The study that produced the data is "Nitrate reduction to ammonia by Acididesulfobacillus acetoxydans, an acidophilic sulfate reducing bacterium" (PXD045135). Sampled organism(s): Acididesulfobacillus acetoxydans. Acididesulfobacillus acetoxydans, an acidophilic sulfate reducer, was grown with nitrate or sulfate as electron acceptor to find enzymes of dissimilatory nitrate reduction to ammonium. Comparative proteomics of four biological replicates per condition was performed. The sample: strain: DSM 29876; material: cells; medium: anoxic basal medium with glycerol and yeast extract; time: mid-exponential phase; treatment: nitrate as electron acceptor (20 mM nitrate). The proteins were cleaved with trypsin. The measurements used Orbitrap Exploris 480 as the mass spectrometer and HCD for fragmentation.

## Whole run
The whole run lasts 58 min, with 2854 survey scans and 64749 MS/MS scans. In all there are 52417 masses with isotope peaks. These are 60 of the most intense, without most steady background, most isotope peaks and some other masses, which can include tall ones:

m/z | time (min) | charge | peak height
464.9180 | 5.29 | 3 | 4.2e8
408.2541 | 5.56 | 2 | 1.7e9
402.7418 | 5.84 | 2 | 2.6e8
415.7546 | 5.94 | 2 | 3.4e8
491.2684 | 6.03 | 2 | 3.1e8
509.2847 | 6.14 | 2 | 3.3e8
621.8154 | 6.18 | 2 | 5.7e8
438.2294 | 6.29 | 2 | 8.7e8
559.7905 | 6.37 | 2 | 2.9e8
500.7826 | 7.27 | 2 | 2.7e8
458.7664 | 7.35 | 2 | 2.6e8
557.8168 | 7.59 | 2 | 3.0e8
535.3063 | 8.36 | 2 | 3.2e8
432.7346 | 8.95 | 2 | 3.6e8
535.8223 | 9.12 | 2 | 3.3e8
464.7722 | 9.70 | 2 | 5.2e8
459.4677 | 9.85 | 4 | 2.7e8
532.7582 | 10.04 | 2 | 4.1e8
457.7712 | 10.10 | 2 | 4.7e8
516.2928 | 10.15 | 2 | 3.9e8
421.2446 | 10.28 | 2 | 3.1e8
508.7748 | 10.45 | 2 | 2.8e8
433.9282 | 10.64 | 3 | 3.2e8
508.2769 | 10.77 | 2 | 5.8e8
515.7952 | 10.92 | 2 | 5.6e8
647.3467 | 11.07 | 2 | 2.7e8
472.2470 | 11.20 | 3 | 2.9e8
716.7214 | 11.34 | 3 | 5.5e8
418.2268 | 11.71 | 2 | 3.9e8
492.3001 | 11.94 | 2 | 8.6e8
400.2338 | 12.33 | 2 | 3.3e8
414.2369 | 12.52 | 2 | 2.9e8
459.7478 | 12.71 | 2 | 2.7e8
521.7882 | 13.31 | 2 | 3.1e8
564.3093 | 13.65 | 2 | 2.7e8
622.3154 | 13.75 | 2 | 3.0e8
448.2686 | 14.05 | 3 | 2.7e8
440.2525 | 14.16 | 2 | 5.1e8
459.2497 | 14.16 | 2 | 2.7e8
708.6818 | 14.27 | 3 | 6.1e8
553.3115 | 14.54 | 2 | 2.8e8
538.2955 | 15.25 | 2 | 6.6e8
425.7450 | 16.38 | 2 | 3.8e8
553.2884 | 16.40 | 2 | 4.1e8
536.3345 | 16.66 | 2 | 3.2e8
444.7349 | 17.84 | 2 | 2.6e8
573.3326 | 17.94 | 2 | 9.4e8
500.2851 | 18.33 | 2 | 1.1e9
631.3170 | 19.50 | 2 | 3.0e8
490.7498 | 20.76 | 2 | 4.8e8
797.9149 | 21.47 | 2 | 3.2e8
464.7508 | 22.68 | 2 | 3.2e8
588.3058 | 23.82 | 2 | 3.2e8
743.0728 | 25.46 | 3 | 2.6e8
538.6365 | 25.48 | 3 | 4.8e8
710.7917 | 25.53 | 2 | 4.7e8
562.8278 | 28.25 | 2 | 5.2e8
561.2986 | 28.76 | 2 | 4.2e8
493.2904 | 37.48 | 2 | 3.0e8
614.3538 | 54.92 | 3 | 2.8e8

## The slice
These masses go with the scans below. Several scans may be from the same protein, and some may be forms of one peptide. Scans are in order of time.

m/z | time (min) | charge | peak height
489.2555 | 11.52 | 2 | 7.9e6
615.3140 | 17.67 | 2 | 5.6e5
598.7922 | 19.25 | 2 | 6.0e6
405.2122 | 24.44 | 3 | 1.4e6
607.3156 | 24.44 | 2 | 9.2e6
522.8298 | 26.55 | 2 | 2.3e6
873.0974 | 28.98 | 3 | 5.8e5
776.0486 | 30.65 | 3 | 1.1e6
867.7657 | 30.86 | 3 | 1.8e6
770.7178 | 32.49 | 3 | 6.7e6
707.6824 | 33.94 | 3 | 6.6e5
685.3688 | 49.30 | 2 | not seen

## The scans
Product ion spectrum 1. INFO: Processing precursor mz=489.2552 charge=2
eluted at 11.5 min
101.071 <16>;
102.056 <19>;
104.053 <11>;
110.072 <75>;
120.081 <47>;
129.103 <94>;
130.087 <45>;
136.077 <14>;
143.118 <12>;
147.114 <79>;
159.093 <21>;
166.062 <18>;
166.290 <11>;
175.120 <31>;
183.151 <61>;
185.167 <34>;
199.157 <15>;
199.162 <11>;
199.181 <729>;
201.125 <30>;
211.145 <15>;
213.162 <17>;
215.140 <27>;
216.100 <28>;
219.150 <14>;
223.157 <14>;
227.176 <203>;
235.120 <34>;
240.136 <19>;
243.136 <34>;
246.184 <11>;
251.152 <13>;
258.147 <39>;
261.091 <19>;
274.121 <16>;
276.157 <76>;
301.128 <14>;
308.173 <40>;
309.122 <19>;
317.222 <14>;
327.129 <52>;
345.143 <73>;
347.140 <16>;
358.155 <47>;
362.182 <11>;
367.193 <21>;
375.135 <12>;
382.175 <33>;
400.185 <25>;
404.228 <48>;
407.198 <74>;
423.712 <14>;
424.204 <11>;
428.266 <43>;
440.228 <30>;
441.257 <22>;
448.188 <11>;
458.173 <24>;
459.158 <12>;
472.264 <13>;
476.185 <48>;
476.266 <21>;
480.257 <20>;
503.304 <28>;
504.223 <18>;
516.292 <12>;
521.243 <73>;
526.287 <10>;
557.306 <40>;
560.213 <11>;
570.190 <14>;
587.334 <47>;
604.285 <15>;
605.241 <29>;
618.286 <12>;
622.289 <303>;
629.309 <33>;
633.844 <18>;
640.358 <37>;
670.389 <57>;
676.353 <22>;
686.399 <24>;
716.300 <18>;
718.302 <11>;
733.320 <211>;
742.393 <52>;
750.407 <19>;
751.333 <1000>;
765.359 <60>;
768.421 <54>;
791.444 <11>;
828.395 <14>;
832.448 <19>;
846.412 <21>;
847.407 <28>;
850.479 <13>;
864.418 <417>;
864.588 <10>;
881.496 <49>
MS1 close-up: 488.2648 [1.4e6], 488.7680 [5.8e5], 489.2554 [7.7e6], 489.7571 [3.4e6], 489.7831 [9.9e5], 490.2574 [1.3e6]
Assignment: LLETNMEK
Confidence: 99%
Peak identities: 102.06 [imm(E)]; 104.05 [imm(M)]; 129.10 [y1-18]; 130.09 [y1-17]; 147.11 [y1]; 199.18 [a2]; 215.14 [internal-LE-28]; 216.10 [internal-TN]; 227.18 [b2]; 243.14 [internal-LE]; 258.15 [y2-18]; 261.09 [internal-ME]; 276.16 [y2]; 327.13 [internal-ETN-18]; 345.14 [internal-ETN]; 347.14 [internal-TNM]; 375.14 [internal-NME]; 407.20 [y3]; 476.19 [internal-ETNM]; 521.24 [y4]; 604.29 [y5-18]; 622.29 [y5]; 733.32 [y6-18]; 751.33 [y6]; 846.41 [y7-18]; 864.42 [y7]
Likely also present: GLHIEPGVR (2+), giving 175.12 [y1]; 308.17 [b3]; 428.27 [y4]; 557.31 [y5]; 670.39 [y6]

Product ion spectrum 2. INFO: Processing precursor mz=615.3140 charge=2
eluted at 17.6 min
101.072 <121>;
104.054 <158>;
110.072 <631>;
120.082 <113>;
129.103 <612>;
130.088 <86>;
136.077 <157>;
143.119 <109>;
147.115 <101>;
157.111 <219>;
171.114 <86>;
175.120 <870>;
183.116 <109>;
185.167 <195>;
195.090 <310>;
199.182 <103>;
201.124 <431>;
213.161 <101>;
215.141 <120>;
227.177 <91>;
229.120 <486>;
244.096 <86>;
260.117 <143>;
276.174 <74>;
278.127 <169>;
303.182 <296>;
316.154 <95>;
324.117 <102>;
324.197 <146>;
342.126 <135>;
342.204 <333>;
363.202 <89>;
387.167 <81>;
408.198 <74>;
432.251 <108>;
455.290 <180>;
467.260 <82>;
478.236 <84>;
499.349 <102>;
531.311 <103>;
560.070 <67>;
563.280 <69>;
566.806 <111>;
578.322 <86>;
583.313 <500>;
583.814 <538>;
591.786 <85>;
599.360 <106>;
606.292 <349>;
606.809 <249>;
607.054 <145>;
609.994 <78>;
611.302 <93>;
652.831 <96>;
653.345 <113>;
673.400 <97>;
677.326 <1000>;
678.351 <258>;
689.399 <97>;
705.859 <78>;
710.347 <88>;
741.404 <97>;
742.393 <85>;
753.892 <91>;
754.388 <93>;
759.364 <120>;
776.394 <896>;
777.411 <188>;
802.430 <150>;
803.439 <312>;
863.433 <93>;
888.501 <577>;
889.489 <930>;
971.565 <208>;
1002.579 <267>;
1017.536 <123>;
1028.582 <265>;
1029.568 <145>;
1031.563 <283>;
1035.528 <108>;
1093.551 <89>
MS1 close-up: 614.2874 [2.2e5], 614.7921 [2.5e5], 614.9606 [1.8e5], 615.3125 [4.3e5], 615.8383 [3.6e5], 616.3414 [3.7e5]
Assignment: HGM(ox)PLFLDGAR
Confidence: 98%
Peak identities: 104.05 [imm(M)]; 110.07 [imm(H)]; 120.08 [imm(F)]; 157.11 [y1-18]; 175.12 [y1]; 195.09 [b2]; 244.10 [internal-DGA]; 278.13 [b3-64]; 303.18 [y3]; 324.12 [b3-18]; 342.13 [b3]; 583.31 [parent-64^2]; 583.81 [parent-64^2 iso1]; 606.29 [parent-18^2]; 606.81 [parent-17^2]; 678.35 [y6]; 888.50 [y8]; 1017.54 [y9-18]; 1035.53 [y9]
Likely also present: EVILVAQDTSR (2+), giving 229.12 [b2]; 342.20 [b3]; 363.20 [y3]; 455.29 [b4]; 677.33 [y6]; 776.39 [y7]

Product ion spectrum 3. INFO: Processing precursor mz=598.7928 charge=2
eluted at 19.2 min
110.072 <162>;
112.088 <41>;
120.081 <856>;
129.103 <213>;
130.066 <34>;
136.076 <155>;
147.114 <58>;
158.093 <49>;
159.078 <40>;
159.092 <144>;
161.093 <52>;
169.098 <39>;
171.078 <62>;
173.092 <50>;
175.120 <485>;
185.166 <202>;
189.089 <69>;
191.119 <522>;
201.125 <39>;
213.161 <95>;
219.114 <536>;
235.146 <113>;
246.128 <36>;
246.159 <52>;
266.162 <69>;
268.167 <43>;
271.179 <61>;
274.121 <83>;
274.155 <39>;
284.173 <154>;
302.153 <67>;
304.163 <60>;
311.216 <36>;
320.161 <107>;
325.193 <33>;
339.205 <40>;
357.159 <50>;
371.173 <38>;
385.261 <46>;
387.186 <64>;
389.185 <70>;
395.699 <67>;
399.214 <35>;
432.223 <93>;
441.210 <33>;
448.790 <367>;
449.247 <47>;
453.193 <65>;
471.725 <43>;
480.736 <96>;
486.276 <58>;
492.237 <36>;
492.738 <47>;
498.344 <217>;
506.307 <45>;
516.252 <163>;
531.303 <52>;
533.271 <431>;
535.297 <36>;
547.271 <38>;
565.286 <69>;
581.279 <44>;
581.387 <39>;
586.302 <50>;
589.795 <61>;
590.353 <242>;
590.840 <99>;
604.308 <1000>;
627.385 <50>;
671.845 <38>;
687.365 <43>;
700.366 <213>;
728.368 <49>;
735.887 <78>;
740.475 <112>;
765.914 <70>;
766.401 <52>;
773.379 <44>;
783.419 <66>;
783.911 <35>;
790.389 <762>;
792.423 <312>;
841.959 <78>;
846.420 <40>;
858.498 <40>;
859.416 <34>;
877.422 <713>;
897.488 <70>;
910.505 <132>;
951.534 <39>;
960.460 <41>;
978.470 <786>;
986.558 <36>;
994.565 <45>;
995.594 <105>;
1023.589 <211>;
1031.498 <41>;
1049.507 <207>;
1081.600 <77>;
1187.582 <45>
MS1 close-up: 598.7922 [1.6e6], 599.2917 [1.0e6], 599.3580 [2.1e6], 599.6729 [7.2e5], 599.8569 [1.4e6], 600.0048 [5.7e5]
Assignment: FATSWATQER
Confidence: 99%
Peak identities: 112.09 [imm(R-17)]; 120.08 [imm(F)]; 158.09 [y1-17]; 159.09 [imm(W)]; 161.09 [internal-TS-28]; 171.08 [internal-TS-18]; 173.09 [internal-AT]; 175.12 [y1]; 189.09 [internal-TS]; 191.12 [a2]; 219.11 [b2]; 274.12 [internal-SW]; 302.15 [b3-18]; 304.16 [y2]; 320.16 [b3]; 387.19 [y6-17^2]; 389.19 [b4-18]; 395.70 [y6^2]; 432.22 [y3]; 480.74 [y8-18^2]; 516.25 [y9-18^2]; 533.27 [y4]; 586.30 [y5-18]; 604.31 [y5]; 790.39 [y6]; 859.42 [y7-18]; 877.42 [y7]; 960.46 [y8-18]; 978.47 [y8]; 1031.50 [y9-18]; 1049.51 [y9]

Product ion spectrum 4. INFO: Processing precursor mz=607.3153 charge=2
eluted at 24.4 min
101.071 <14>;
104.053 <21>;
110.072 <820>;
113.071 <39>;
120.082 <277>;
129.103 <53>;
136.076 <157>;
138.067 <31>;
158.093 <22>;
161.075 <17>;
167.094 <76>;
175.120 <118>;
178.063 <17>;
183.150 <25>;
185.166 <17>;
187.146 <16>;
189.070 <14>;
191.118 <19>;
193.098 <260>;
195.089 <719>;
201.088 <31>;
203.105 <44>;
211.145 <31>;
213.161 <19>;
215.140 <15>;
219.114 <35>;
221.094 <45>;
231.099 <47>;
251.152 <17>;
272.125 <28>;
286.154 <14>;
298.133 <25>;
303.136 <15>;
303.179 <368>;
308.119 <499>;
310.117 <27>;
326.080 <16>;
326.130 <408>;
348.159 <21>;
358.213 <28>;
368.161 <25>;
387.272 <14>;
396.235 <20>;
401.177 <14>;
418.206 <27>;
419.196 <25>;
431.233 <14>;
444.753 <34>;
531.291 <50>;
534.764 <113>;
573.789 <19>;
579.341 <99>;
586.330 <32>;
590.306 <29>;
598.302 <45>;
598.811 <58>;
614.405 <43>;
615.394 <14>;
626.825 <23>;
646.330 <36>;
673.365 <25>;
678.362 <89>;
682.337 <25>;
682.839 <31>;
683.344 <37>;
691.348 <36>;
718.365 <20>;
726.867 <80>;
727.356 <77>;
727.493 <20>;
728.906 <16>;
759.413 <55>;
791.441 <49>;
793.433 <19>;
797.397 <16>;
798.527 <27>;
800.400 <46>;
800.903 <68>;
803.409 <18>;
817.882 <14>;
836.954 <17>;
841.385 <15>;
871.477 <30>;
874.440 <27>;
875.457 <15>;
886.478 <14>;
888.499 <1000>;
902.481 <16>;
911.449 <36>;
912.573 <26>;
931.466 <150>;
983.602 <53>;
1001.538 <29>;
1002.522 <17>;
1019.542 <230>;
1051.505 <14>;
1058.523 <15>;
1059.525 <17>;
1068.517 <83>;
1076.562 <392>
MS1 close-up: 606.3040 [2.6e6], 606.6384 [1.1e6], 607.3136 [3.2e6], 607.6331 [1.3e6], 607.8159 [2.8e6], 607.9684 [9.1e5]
Relative to scan 2, this peptide measures about 16.00 Da lighter. Shared peaks include scan 2's b2, y1, y3, y6 and y8. Shifted by that mass: scan 2's b3 to 326.13, y9 to 1019.54.
Assignment: HGMPLFLDGAR
Confidence: 99%
Peak identities: 104.05 [imm(M)]; 110.07 [imm(H)]; 120.08 [imm(F)]; 158.09 [y1-17]; 161.08 [internal-GM-28]; 167.09 [a2]; 175.12 [y1]; 183.15 [internal-PL-28]; 189.07 [internal-GM]; 195.09 [b2]; 211.15 [internal-PL]; 286.15 [y3-17]; 298.13 [a3]; 303.18 [y3]; 308.12 [b3-18]; 326.13 [b3]; 358.21 [internal-PLF]; 401.18 [y4-17]; 418.21 [y4]; 444.75 [y8^2]; 531.29 [y5]; 586.33 [internal-PLFLD]; 678.36 [y6]; 683.34 [b6]; 791.44 [y7]; 871.48 [y8-17]; 888.50 [y8]; 911.45 [b8]; 1001.54 [y9-18]; 1002.52 [y9-17]; 1019.54 [y9]; 1059.53 [y10-17]; 1076.56 [y10]
Likely also present: GYFAEALHGDLSQQQR (3+), giving 221.09 [b2]; 368.16 [b3]; 646.33 [y5]; 759.41 [y6]; 874.44 [y7]; 931.47 [y8]; 1068.52 [y9]

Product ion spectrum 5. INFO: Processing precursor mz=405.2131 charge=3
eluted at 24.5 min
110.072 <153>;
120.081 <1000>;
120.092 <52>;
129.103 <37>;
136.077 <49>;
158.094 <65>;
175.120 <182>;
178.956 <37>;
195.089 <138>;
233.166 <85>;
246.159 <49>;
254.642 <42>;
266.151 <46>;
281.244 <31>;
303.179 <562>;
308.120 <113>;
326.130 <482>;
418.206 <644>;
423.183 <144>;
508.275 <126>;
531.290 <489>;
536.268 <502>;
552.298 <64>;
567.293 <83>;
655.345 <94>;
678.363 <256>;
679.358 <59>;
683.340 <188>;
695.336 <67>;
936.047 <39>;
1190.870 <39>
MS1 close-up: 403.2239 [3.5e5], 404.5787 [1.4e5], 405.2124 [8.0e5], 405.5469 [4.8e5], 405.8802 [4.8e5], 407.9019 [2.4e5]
The same neutral mass as scan 4, at another charge and at about the same time. Shared peaks include that scan's b2, b3, b6, y1, y3, y4, y5 and y6.
Assignment: HGMPLFLDGAR
Confidence: 99%
Peak identities: 110.07 [imm(H)]; 120.08 [imm(F)]; 158.09 [y1-17]; 175.12 [y1]; 195.09 [b2]; 246.16 [y2]; 266.15 [y5^2]; 303.18 [y3]; 308.12 [b3-18]; 326.13 [b3]; 418.21 [y4]; 423.18 [b4]; 508.28 [a5]; 531.29 [y5]; 536.27 [b5]; 655.35 [a6]; 678.36 [y6]; 683.34 [b6]

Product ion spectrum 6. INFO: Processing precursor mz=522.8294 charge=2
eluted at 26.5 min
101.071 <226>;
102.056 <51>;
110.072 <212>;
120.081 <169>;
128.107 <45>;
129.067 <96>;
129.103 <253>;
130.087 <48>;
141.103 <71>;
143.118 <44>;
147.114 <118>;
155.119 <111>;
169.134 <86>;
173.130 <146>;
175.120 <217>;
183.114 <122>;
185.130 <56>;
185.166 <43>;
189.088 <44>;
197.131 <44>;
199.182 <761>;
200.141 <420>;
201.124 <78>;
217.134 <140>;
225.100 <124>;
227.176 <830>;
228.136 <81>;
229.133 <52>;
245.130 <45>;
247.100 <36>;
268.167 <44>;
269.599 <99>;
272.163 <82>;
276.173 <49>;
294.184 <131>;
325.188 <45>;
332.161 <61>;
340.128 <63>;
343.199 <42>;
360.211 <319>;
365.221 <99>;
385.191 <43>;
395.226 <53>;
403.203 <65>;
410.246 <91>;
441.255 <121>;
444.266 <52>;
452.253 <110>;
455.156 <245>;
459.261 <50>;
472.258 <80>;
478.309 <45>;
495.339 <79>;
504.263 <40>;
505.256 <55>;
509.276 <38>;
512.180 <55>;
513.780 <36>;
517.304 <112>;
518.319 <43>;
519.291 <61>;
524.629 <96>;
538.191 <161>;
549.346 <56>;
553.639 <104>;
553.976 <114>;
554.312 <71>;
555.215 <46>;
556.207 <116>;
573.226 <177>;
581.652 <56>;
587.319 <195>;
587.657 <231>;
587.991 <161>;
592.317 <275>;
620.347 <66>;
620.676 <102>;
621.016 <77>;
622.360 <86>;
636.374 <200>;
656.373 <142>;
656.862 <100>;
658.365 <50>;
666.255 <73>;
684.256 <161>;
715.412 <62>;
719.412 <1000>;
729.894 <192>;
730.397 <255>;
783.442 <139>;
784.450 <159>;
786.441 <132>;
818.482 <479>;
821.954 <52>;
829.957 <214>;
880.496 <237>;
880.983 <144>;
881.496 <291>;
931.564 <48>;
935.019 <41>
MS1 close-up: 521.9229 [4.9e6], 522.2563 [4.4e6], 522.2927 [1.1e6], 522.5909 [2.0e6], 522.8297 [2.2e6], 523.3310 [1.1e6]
Assignment: IIVPVAGFTK
Confidence: 98%
Peak identities: 120.08 [imm(F)]; 129.10 [y1-18]; 130.09 [y1-17]; 147.11 [y1]; 199.18 [a2]; 227.18 [b2]; 228.14 [internal-VAG]; 268.17 [internal-PVA]; 325.19 [internal-PVAG]; 360.21 [y7^2]; 395.23 [y3]; 452.25 [y4]; 472.26 [internal-PVAGF]; 622.36 [y6]; 719.41 [y7]; 818.48 [y8]; 931.56 [y9]
Likely also present: HSDDTQPFSALAFK (3+), giving 225.10 [b2]; 294.18 [y2]; 340.13 [b3]; 365.22 [y3]; 455.16 [b4]; 478.31 [y4]; 549.35 [y5]; 556.21 [b5]; 636.37 [y6]; 783.44 [y7]; 880.50 [y8]

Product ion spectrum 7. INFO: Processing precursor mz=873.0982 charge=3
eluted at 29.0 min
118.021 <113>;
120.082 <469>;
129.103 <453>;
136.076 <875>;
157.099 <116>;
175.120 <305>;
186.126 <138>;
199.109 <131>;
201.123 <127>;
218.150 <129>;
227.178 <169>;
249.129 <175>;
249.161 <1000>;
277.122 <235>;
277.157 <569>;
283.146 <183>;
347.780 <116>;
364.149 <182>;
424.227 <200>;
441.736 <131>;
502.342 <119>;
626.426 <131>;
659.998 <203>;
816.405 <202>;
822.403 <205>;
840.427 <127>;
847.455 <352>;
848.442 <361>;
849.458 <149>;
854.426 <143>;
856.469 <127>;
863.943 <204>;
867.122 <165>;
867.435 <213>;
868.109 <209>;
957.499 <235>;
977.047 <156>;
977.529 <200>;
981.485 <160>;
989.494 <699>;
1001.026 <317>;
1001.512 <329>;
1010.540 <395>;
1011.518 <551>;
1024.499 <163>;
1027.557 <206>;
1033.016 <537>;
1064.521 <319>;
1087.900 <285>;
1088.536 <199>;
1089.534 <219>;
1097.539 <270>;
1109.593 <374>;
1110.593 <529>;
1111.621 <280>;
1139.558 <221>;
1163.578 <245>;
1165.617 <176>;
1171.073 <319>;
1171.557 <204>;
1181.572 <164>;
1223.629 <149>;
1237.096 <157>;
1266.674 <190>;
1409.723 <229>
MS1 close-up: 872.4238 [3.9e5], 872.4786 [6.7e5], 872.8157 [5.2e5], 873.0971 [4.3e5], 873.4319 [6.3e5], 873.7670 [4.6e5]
Assignment: LYFESPTNQQFVVLENKEM(ox)ER
Confidence: 90%
Peak identities: 120.08 [imm(F)]; 136.08 [imm(Y)]; 175.12 [y1]; 249.16 [a2]; 277.16 [b2]; 424.23 [b3]; 867.44 [parent-17^3]; 957.50 [y16-64^2]; 989.49 [y16^2]; 1024.50 [y17-17^2]; 1033.02 [y17^2]; 1064.52 [y8]; 1088.54 [y18-18^2]; 1097.54 [y18^2]; 1163.58 [y9]; 1171.07 [y19^2]; 1409.72 [y11]
Likely also present: TKAVLINSPNNPTGVVYSEETILR (3+), giving 502.34 [y4]; 626.43 [b6]; 847.46 [y7]; 1109.59 [y9]

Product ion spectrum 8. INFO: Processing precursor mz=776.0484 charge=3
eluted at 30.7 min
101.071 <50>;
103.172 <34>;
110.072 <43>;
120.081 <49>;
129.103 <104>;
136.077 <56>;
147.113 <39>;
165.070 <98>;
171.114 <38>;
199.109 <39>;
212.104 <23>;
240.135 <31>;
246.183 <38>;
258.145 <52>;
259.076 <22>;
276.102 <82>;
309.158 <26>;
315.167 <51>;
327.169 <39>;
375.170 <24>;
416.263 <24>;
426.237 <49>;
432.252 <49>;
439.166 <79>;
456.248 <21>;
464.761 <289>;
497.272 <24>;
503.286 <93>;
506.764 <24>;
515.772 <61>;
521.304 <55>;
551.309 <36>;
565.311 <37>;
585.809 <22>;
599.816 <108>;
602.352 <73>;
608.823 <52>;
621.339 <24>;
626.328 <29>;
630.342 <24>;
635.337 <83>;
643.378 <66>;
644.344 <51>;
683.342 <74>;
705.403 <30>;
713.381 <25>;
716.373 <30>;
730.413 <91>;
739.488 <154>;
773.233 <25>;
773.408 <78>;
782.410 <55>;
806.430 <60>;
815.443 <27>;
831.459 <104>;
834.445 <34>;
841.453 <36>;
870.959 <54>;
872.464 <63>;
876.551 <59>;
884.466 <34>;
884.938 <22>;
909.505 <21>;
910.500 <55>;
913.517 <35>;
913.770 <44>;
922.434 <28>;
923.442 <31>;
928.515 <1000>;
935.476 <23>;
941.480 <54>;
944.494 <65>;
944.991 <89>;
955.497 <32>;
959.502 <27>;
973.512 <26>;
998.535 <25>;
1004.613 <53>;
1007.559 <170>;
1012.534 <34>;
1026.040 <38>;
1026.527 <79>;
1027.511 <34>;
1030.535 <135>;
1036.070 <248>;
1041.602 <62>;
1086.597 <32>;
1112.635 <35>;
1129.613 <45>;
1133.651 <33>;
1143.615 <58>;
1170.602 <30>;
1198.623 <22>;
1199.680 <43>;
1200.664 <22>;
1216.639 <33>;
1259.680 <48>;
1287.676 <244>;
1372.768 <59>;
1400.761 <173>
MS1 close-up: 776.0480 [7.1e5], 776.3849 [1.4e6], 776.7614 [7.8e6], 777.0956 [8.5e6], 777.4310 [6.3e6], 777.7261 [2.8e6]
Assignment: M(ox)QYFESDYLEGAHPLILQR
Confidence: 90%
Peak identities: 101.07 [imm(Q)]; 110.07 [imm(H)]; 120.08 [imm(F)]; 136.08 [imm(Y)]; 212.10 [b2-64]; 259.08 [b2-17]; 276.10 [b2]; 375.17 [b3-64]; 416.26 [y3]; 439.17 [b3]; 705.40 [y12^2]; 739.49 [y6]; 806.43 [y14^2]; 870.96 [y15^2]; 876.55 [y7]; 935.48 [y16-18^2]; 944.49 [y16^2]; 944.99 [y16^2 iso1]; 1004.61 [y9]; 1026.04 [y17^2]; 1133.65 [y10]
Likely also present: SGIGPVTRFDVSALPTQVAGEVK (3+), giving 147.11 [y1]; 246.18 [y2]; 258.15 [b3]; 315.17 [b4]; 432.25 [y4]; 503.29 [y5]; 602.35 [y6]; 730.41 [y7]; 831.46 [y8]; 928.52 [y9]; 1030.54 [b10]; 1041.60 [y10]; 1112.64 [y11]; 1129.61 [b11]; 1216.64 [b12]; 1287.68 [b13]; 1400.76 [b14]

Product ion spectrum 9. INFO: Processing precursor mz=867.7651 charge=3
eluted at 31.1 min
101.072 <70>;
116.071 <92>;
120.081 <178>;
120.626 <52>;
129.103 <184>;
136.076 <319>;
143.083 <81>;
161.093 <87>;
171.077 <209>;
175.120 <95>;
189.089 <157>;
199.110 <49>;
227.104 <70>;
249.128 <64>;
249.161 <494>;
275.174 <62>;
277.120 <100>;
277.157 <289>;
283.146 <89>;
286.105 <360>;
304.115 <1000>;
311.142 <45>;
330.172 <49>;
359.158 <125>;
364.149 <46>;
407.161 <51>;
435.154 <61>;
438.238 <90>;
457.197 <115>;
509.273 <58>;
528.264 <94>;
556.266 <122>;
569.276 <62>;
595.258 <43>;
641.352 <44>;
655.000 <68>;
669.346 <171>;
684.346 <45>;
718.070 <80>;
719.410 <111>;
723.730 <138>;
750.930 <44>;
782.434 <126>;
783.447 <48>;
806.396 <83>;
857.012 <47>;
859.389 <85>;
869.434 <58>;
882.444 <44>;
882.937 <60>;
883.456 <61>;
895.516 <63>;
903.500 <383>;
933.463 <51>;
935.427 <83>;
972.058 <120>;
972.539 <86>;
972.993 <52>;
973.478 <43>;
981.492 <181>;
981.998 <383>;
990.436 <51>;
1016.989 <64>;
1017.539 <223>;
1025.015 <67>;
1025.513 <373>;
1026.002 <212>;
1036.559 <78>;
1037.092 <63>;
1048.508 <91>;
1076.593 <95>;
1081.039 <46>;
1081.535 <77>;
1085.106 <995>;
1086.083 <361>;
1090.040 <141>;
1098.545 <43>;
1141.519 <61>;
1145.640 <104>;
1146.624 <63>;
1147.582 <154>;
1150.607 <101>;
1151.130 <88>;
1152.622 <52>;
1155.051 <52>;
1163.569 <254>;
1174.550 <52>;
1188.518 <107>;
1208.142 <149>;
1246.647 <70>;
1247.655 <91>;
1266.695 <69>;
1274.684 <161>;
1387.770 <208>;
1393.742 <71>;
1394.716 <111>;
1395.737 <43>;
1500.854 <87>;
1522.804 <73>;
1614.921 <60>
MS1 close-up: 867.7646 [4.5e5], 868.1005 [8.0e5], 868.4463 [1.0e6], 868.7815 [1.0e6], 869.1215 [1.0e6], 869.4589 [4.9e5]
Compared with scan 7, the neutral mass is about 16.00 Da lighter. Shared peaks include that scan's b2 and y1. Shifted by that mass, divided by the ion's charge: that scan's y8 to 1048.51, y9 to 1147.58, y16^2 to 981.49, y17^2 to 1025.02.
Assignment: LYFESPTNQQFVVLENKEMER
Confidence: 99%
Peak identities: 101.07 [imm(Q)]; 120.08 [imm(F)]; 136.08 [imm(Y)]; 175.12 [y1]; 249.16 [a2]; 277.16 [b2]; 806.40 [y6]; 882.44 [y14^2]; 935.43 [y7]; 972.99 [y16-17^2]; 981.49 [y16^2]; 982.00 [y16^2 iso1]; 1025.02 [y17^2]; 1048.51 [y8]; 1147.58 [y9]; 1246.65 [y10]; 1247.66 [y10 iso1]
Likely also present: STDMPETEVLIIEKNPSPLAYGAK (3+), giving 189.09 [b2]; 275.17 [y3]; 304.12 [b3]; 435.15 [b4]; 438.24 [y4]; 509.27 [y5]; 719.41 [y7]; 903.50 [y9]; 1017.54 [y10]; 1145.64 [y11]; 1274.68 [y12]; 1387.77 [y13]; 1500.85 [y14]

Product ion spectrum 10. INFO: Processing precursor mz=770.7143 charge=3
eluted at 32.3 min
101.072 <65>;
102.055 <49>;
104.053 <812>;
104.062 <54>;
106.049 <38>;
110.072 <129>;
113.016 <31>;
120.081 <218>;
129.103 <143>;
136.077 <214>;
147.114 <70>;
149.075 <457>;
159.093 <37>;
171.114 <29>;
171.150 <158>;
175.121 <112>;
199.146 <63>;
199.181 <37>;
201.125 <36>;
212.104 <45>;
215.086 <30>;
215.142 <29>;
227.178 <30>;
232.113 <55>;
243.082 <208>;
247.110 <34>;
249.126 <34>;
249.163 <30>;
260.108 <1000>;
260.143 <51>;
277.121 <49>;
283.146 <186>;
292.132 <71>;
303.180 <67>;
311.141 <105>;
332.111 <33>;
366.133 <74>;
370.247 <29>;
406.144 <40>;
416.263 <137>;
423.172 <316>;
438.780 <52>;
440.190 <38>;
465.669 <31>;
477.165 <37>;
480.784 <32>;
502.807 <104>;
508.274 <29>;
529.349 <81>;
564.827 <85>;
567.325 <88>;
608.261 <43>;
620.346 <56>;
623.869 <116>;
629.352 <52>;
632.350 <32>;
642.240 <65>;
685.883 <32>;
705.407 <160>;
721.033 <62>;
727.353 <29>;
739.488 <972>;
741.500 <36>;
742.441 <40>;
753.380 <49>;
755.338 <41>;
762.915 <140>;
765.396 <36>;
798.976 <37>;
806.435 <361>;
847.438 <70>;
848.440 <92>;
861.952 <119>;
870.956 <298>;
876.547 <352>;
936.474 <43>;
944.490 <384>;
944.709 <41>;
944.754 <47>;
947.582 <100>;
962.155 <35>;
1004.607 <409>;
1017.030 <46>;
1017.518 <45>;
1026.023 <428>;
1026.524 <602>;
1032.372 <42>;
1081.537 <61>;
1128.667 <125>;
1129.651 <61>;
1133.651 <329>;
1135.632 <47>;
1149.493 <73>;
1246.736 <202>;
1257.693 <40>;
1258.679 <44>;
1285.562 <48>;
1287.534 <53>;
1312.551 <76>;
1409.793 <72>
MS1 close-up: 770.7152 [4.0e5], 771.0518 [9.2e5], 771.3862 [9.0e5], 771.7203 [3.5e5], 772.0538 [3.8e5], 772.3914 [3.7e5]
Relative to scan 8, the neutral mass is about 16.00 Da lighter. Recurring here: scan 8's y7, y9, y10, y12^2, y14^2, y15^2, y16^2 and y17^2. Shifted by that mass: that scan's b2 to 260.11, b3 to 423.17.
Assignment: MQYFESDYLEGAHPLILQR
Confidence: 99%
Peak identities: 101.07 [imm(Q)]; 102.06 [imm(E)]; 104.05 [imm(M)]; 110.07 [imm(H)]; 120.08 [imm(F)]; 136.08 [imm(Y)]; 175.12 [y1]; 199.18 [internal-LI-28]; 227.18 [internal-LI]; 232.11 [a2]; 243.08 [b2-17]; 249.13 [internal-FE-28]; 260.11 [b2]; 277.12 [internal-FE]; 283.15 [internal-YF-28]; 292.13 [internal-QY]; 303.18 [y2]; 311.14 [internal-YF]; 332.11 [internal-ESD]; 366.13 [internal-SDY]; 370.25 [y6^2]; 406.14 [b3-17]; 416.26 [y3]; 423.17 [b3]; 438.78 [y7^2]; 502.81 [y9^2]; 529.35 [y4]; 567.33 [y10^2]; 623.87 [y11^2]; 705.41 [y12^2]; 739.49 [y6]; 762.92 [y13^2]; 806.44 [y14^2]; 861.95 [y15-18^2]; 870.96 [y15^2]; 876.55 [y7]; 944.49 [y16^2]; 947.58 [y8]; 1004.61 [y9]; 1017.52 [y17-17^2]; 1026.02 [y17^2]; 1026.52 [y17^2 iso1]; 1081.54 [y18-17^2]; 1133.65 [y10]; 1246.74 [y11]; 1409.79 [y12]

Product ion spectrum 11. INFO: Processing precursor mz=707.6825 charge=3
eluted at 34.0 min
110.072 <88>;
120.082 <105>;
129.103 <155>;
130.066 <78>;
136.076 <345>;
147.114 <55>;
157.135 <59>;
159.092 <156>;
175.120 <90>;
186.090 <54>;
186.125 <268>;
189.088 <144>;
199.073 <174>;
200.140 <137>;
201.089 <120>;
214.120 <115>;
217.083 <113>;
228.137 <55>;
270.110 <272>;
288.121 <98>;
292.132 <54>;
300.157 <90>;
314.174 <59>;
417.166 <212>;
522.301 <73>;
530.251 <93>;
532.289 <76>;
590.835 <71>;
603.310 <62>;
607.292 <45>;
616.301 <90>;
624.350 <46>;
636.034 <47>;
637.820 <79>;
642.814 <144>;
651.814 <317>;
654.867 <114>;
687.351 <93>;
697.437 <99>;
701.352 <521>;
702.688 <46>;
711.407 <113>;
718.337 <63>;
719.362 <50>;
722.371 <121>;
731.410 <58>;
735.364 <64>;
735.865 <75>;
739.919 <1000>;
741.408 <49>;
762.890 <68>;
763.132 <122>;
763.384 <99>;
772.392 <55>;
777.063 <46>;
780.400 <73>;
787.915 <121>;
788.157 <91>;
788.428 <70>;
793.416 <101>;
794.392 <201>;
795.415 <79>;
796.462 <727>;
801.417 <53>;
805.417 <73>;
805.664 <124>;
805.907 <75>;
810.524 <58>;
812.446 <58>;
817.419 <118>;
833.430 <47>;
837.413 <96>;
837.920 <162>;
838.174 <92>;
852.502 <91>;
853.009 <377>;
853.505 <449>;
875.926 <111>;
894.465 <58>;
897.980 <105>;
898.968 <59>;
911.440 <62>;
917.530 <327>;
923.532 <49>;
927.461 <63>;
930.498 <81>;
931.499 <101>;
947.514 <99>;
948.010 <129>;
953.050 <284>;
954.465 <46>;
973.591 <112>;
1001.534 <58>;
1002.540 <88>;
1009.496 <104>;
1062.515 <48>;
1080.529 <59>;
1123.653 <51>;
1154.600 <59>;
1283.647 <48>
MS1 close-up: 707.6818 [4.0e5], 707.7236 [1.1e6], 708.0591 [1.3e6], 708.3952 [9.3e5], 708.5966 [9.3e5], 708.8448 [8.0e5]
Assignment: NVSFGFWENLDSNHTVVR
Confidence: 90%
Peak identities: 110.07 [imm(H)]; 120.08 [imm(F)]; 159.09 [imm(W)]; 175.12 [y1]; 186.13 [a2]; 214.12 [b2]; 735.36 [y12^2]; 735.87 [y12^2 iso1]; 795.42 [y7-17]; 812.45 [y7]; 837.41 [y14^2]; 837.92 [y14^2 iso1]; 927.46 [y8]; 954.47 [y16^2]; 1154.60 [y10]; 1283.65 [y11]
Likely also present: AGGRIPENPHDSAVWYADTAAEFEVK (4+), giving 147.11 [y1]; 186.09 [b3]; 793.42 [y7]; 894.47 [y8]; 1009.50 [y9]; 1080.53 [y10]

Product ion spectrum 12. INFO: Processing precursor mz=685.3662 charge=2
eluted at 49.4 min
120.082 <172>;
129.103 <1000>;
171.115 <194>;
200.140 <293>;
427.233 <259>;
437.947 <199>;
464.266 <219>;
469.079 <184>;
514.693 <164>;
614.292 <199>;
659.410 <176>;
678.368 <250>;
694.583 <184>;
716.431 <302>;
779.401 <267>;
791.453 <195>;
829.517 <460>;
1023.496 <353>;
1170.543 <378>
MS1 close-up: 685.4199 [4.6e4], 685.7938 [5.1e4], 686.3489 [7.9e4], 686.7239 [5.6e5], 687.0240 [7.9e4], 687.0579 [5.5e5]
Assignment: RHGMPLFLDGAR
Confidence: 60%
Peak identities: 120.08 [imm(F)]; 678.37 [y6]; 791.45 [y7]
Likely also present: LGANAILGVSLAAAK (2+), giving 171.12 [b2]; 427.23 [b5]; 659.41 [y7]; 716.43 [y8]; 829.52 [y9]

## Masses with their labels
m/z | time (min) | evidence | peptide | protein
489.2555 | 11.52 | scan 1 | LLETNMEK | Threonine aldolase (A0A8S0W994)
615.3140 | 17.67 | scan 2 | HGM(ox)PLFLDGAR | Threonine aldolase (A0A8S0W994)
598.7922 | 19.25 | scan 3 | FATSWATQER | Threonine aldolase (A0A8S0W994)
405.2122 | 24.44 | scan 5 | HGMPLFLDGAR | Threonine aldolase (A0A8S0W994)
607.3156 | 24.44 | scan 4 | HGMPLFLDGAR | Threonine aldolase (A0A8S0W994)
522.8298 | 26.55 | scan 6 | IIVPVAGFTK | Amino acid transporter (A0A8S0XZ45)
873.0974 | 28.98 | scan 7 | LYFESPTNQQFVVLENKEM(ox)ER | Threonine aldolase (A0A8S0W994)
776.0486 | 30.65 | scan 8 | M(ox)QYFESDYLEGAHPLILQR | Threonine aldolase (A0A8S0W994)
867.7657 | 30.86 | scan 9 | LYFESPTNQQFVVLENKEMER | Threonine aldolase (A0A8S0W994)
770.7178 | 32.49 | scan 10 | MQYFESDYLEGAHPLILQR | Threonine aldolase (A0A8S0W994)
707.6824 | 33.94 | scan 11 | NVSFGFWENLDSNHTVVR | Threonine aldolase (A0A8S0W994)
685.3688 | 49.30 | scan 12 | RHGMPLFLDGAR (uncertain) | Threonine aldolase (A0A8S0W994), if the peptide is right

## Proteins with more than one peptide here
- Scans 1, 2, 3, 4, 5, 7, 8, 9, 10 and 11: 6 peptides of Threonine aldolase (DEACI_2812, A0A8S0W994). These scans cover residues 1-27, 166-176, 281-301 and 305-332 of its 341 residues. Scan 12 may belong here too.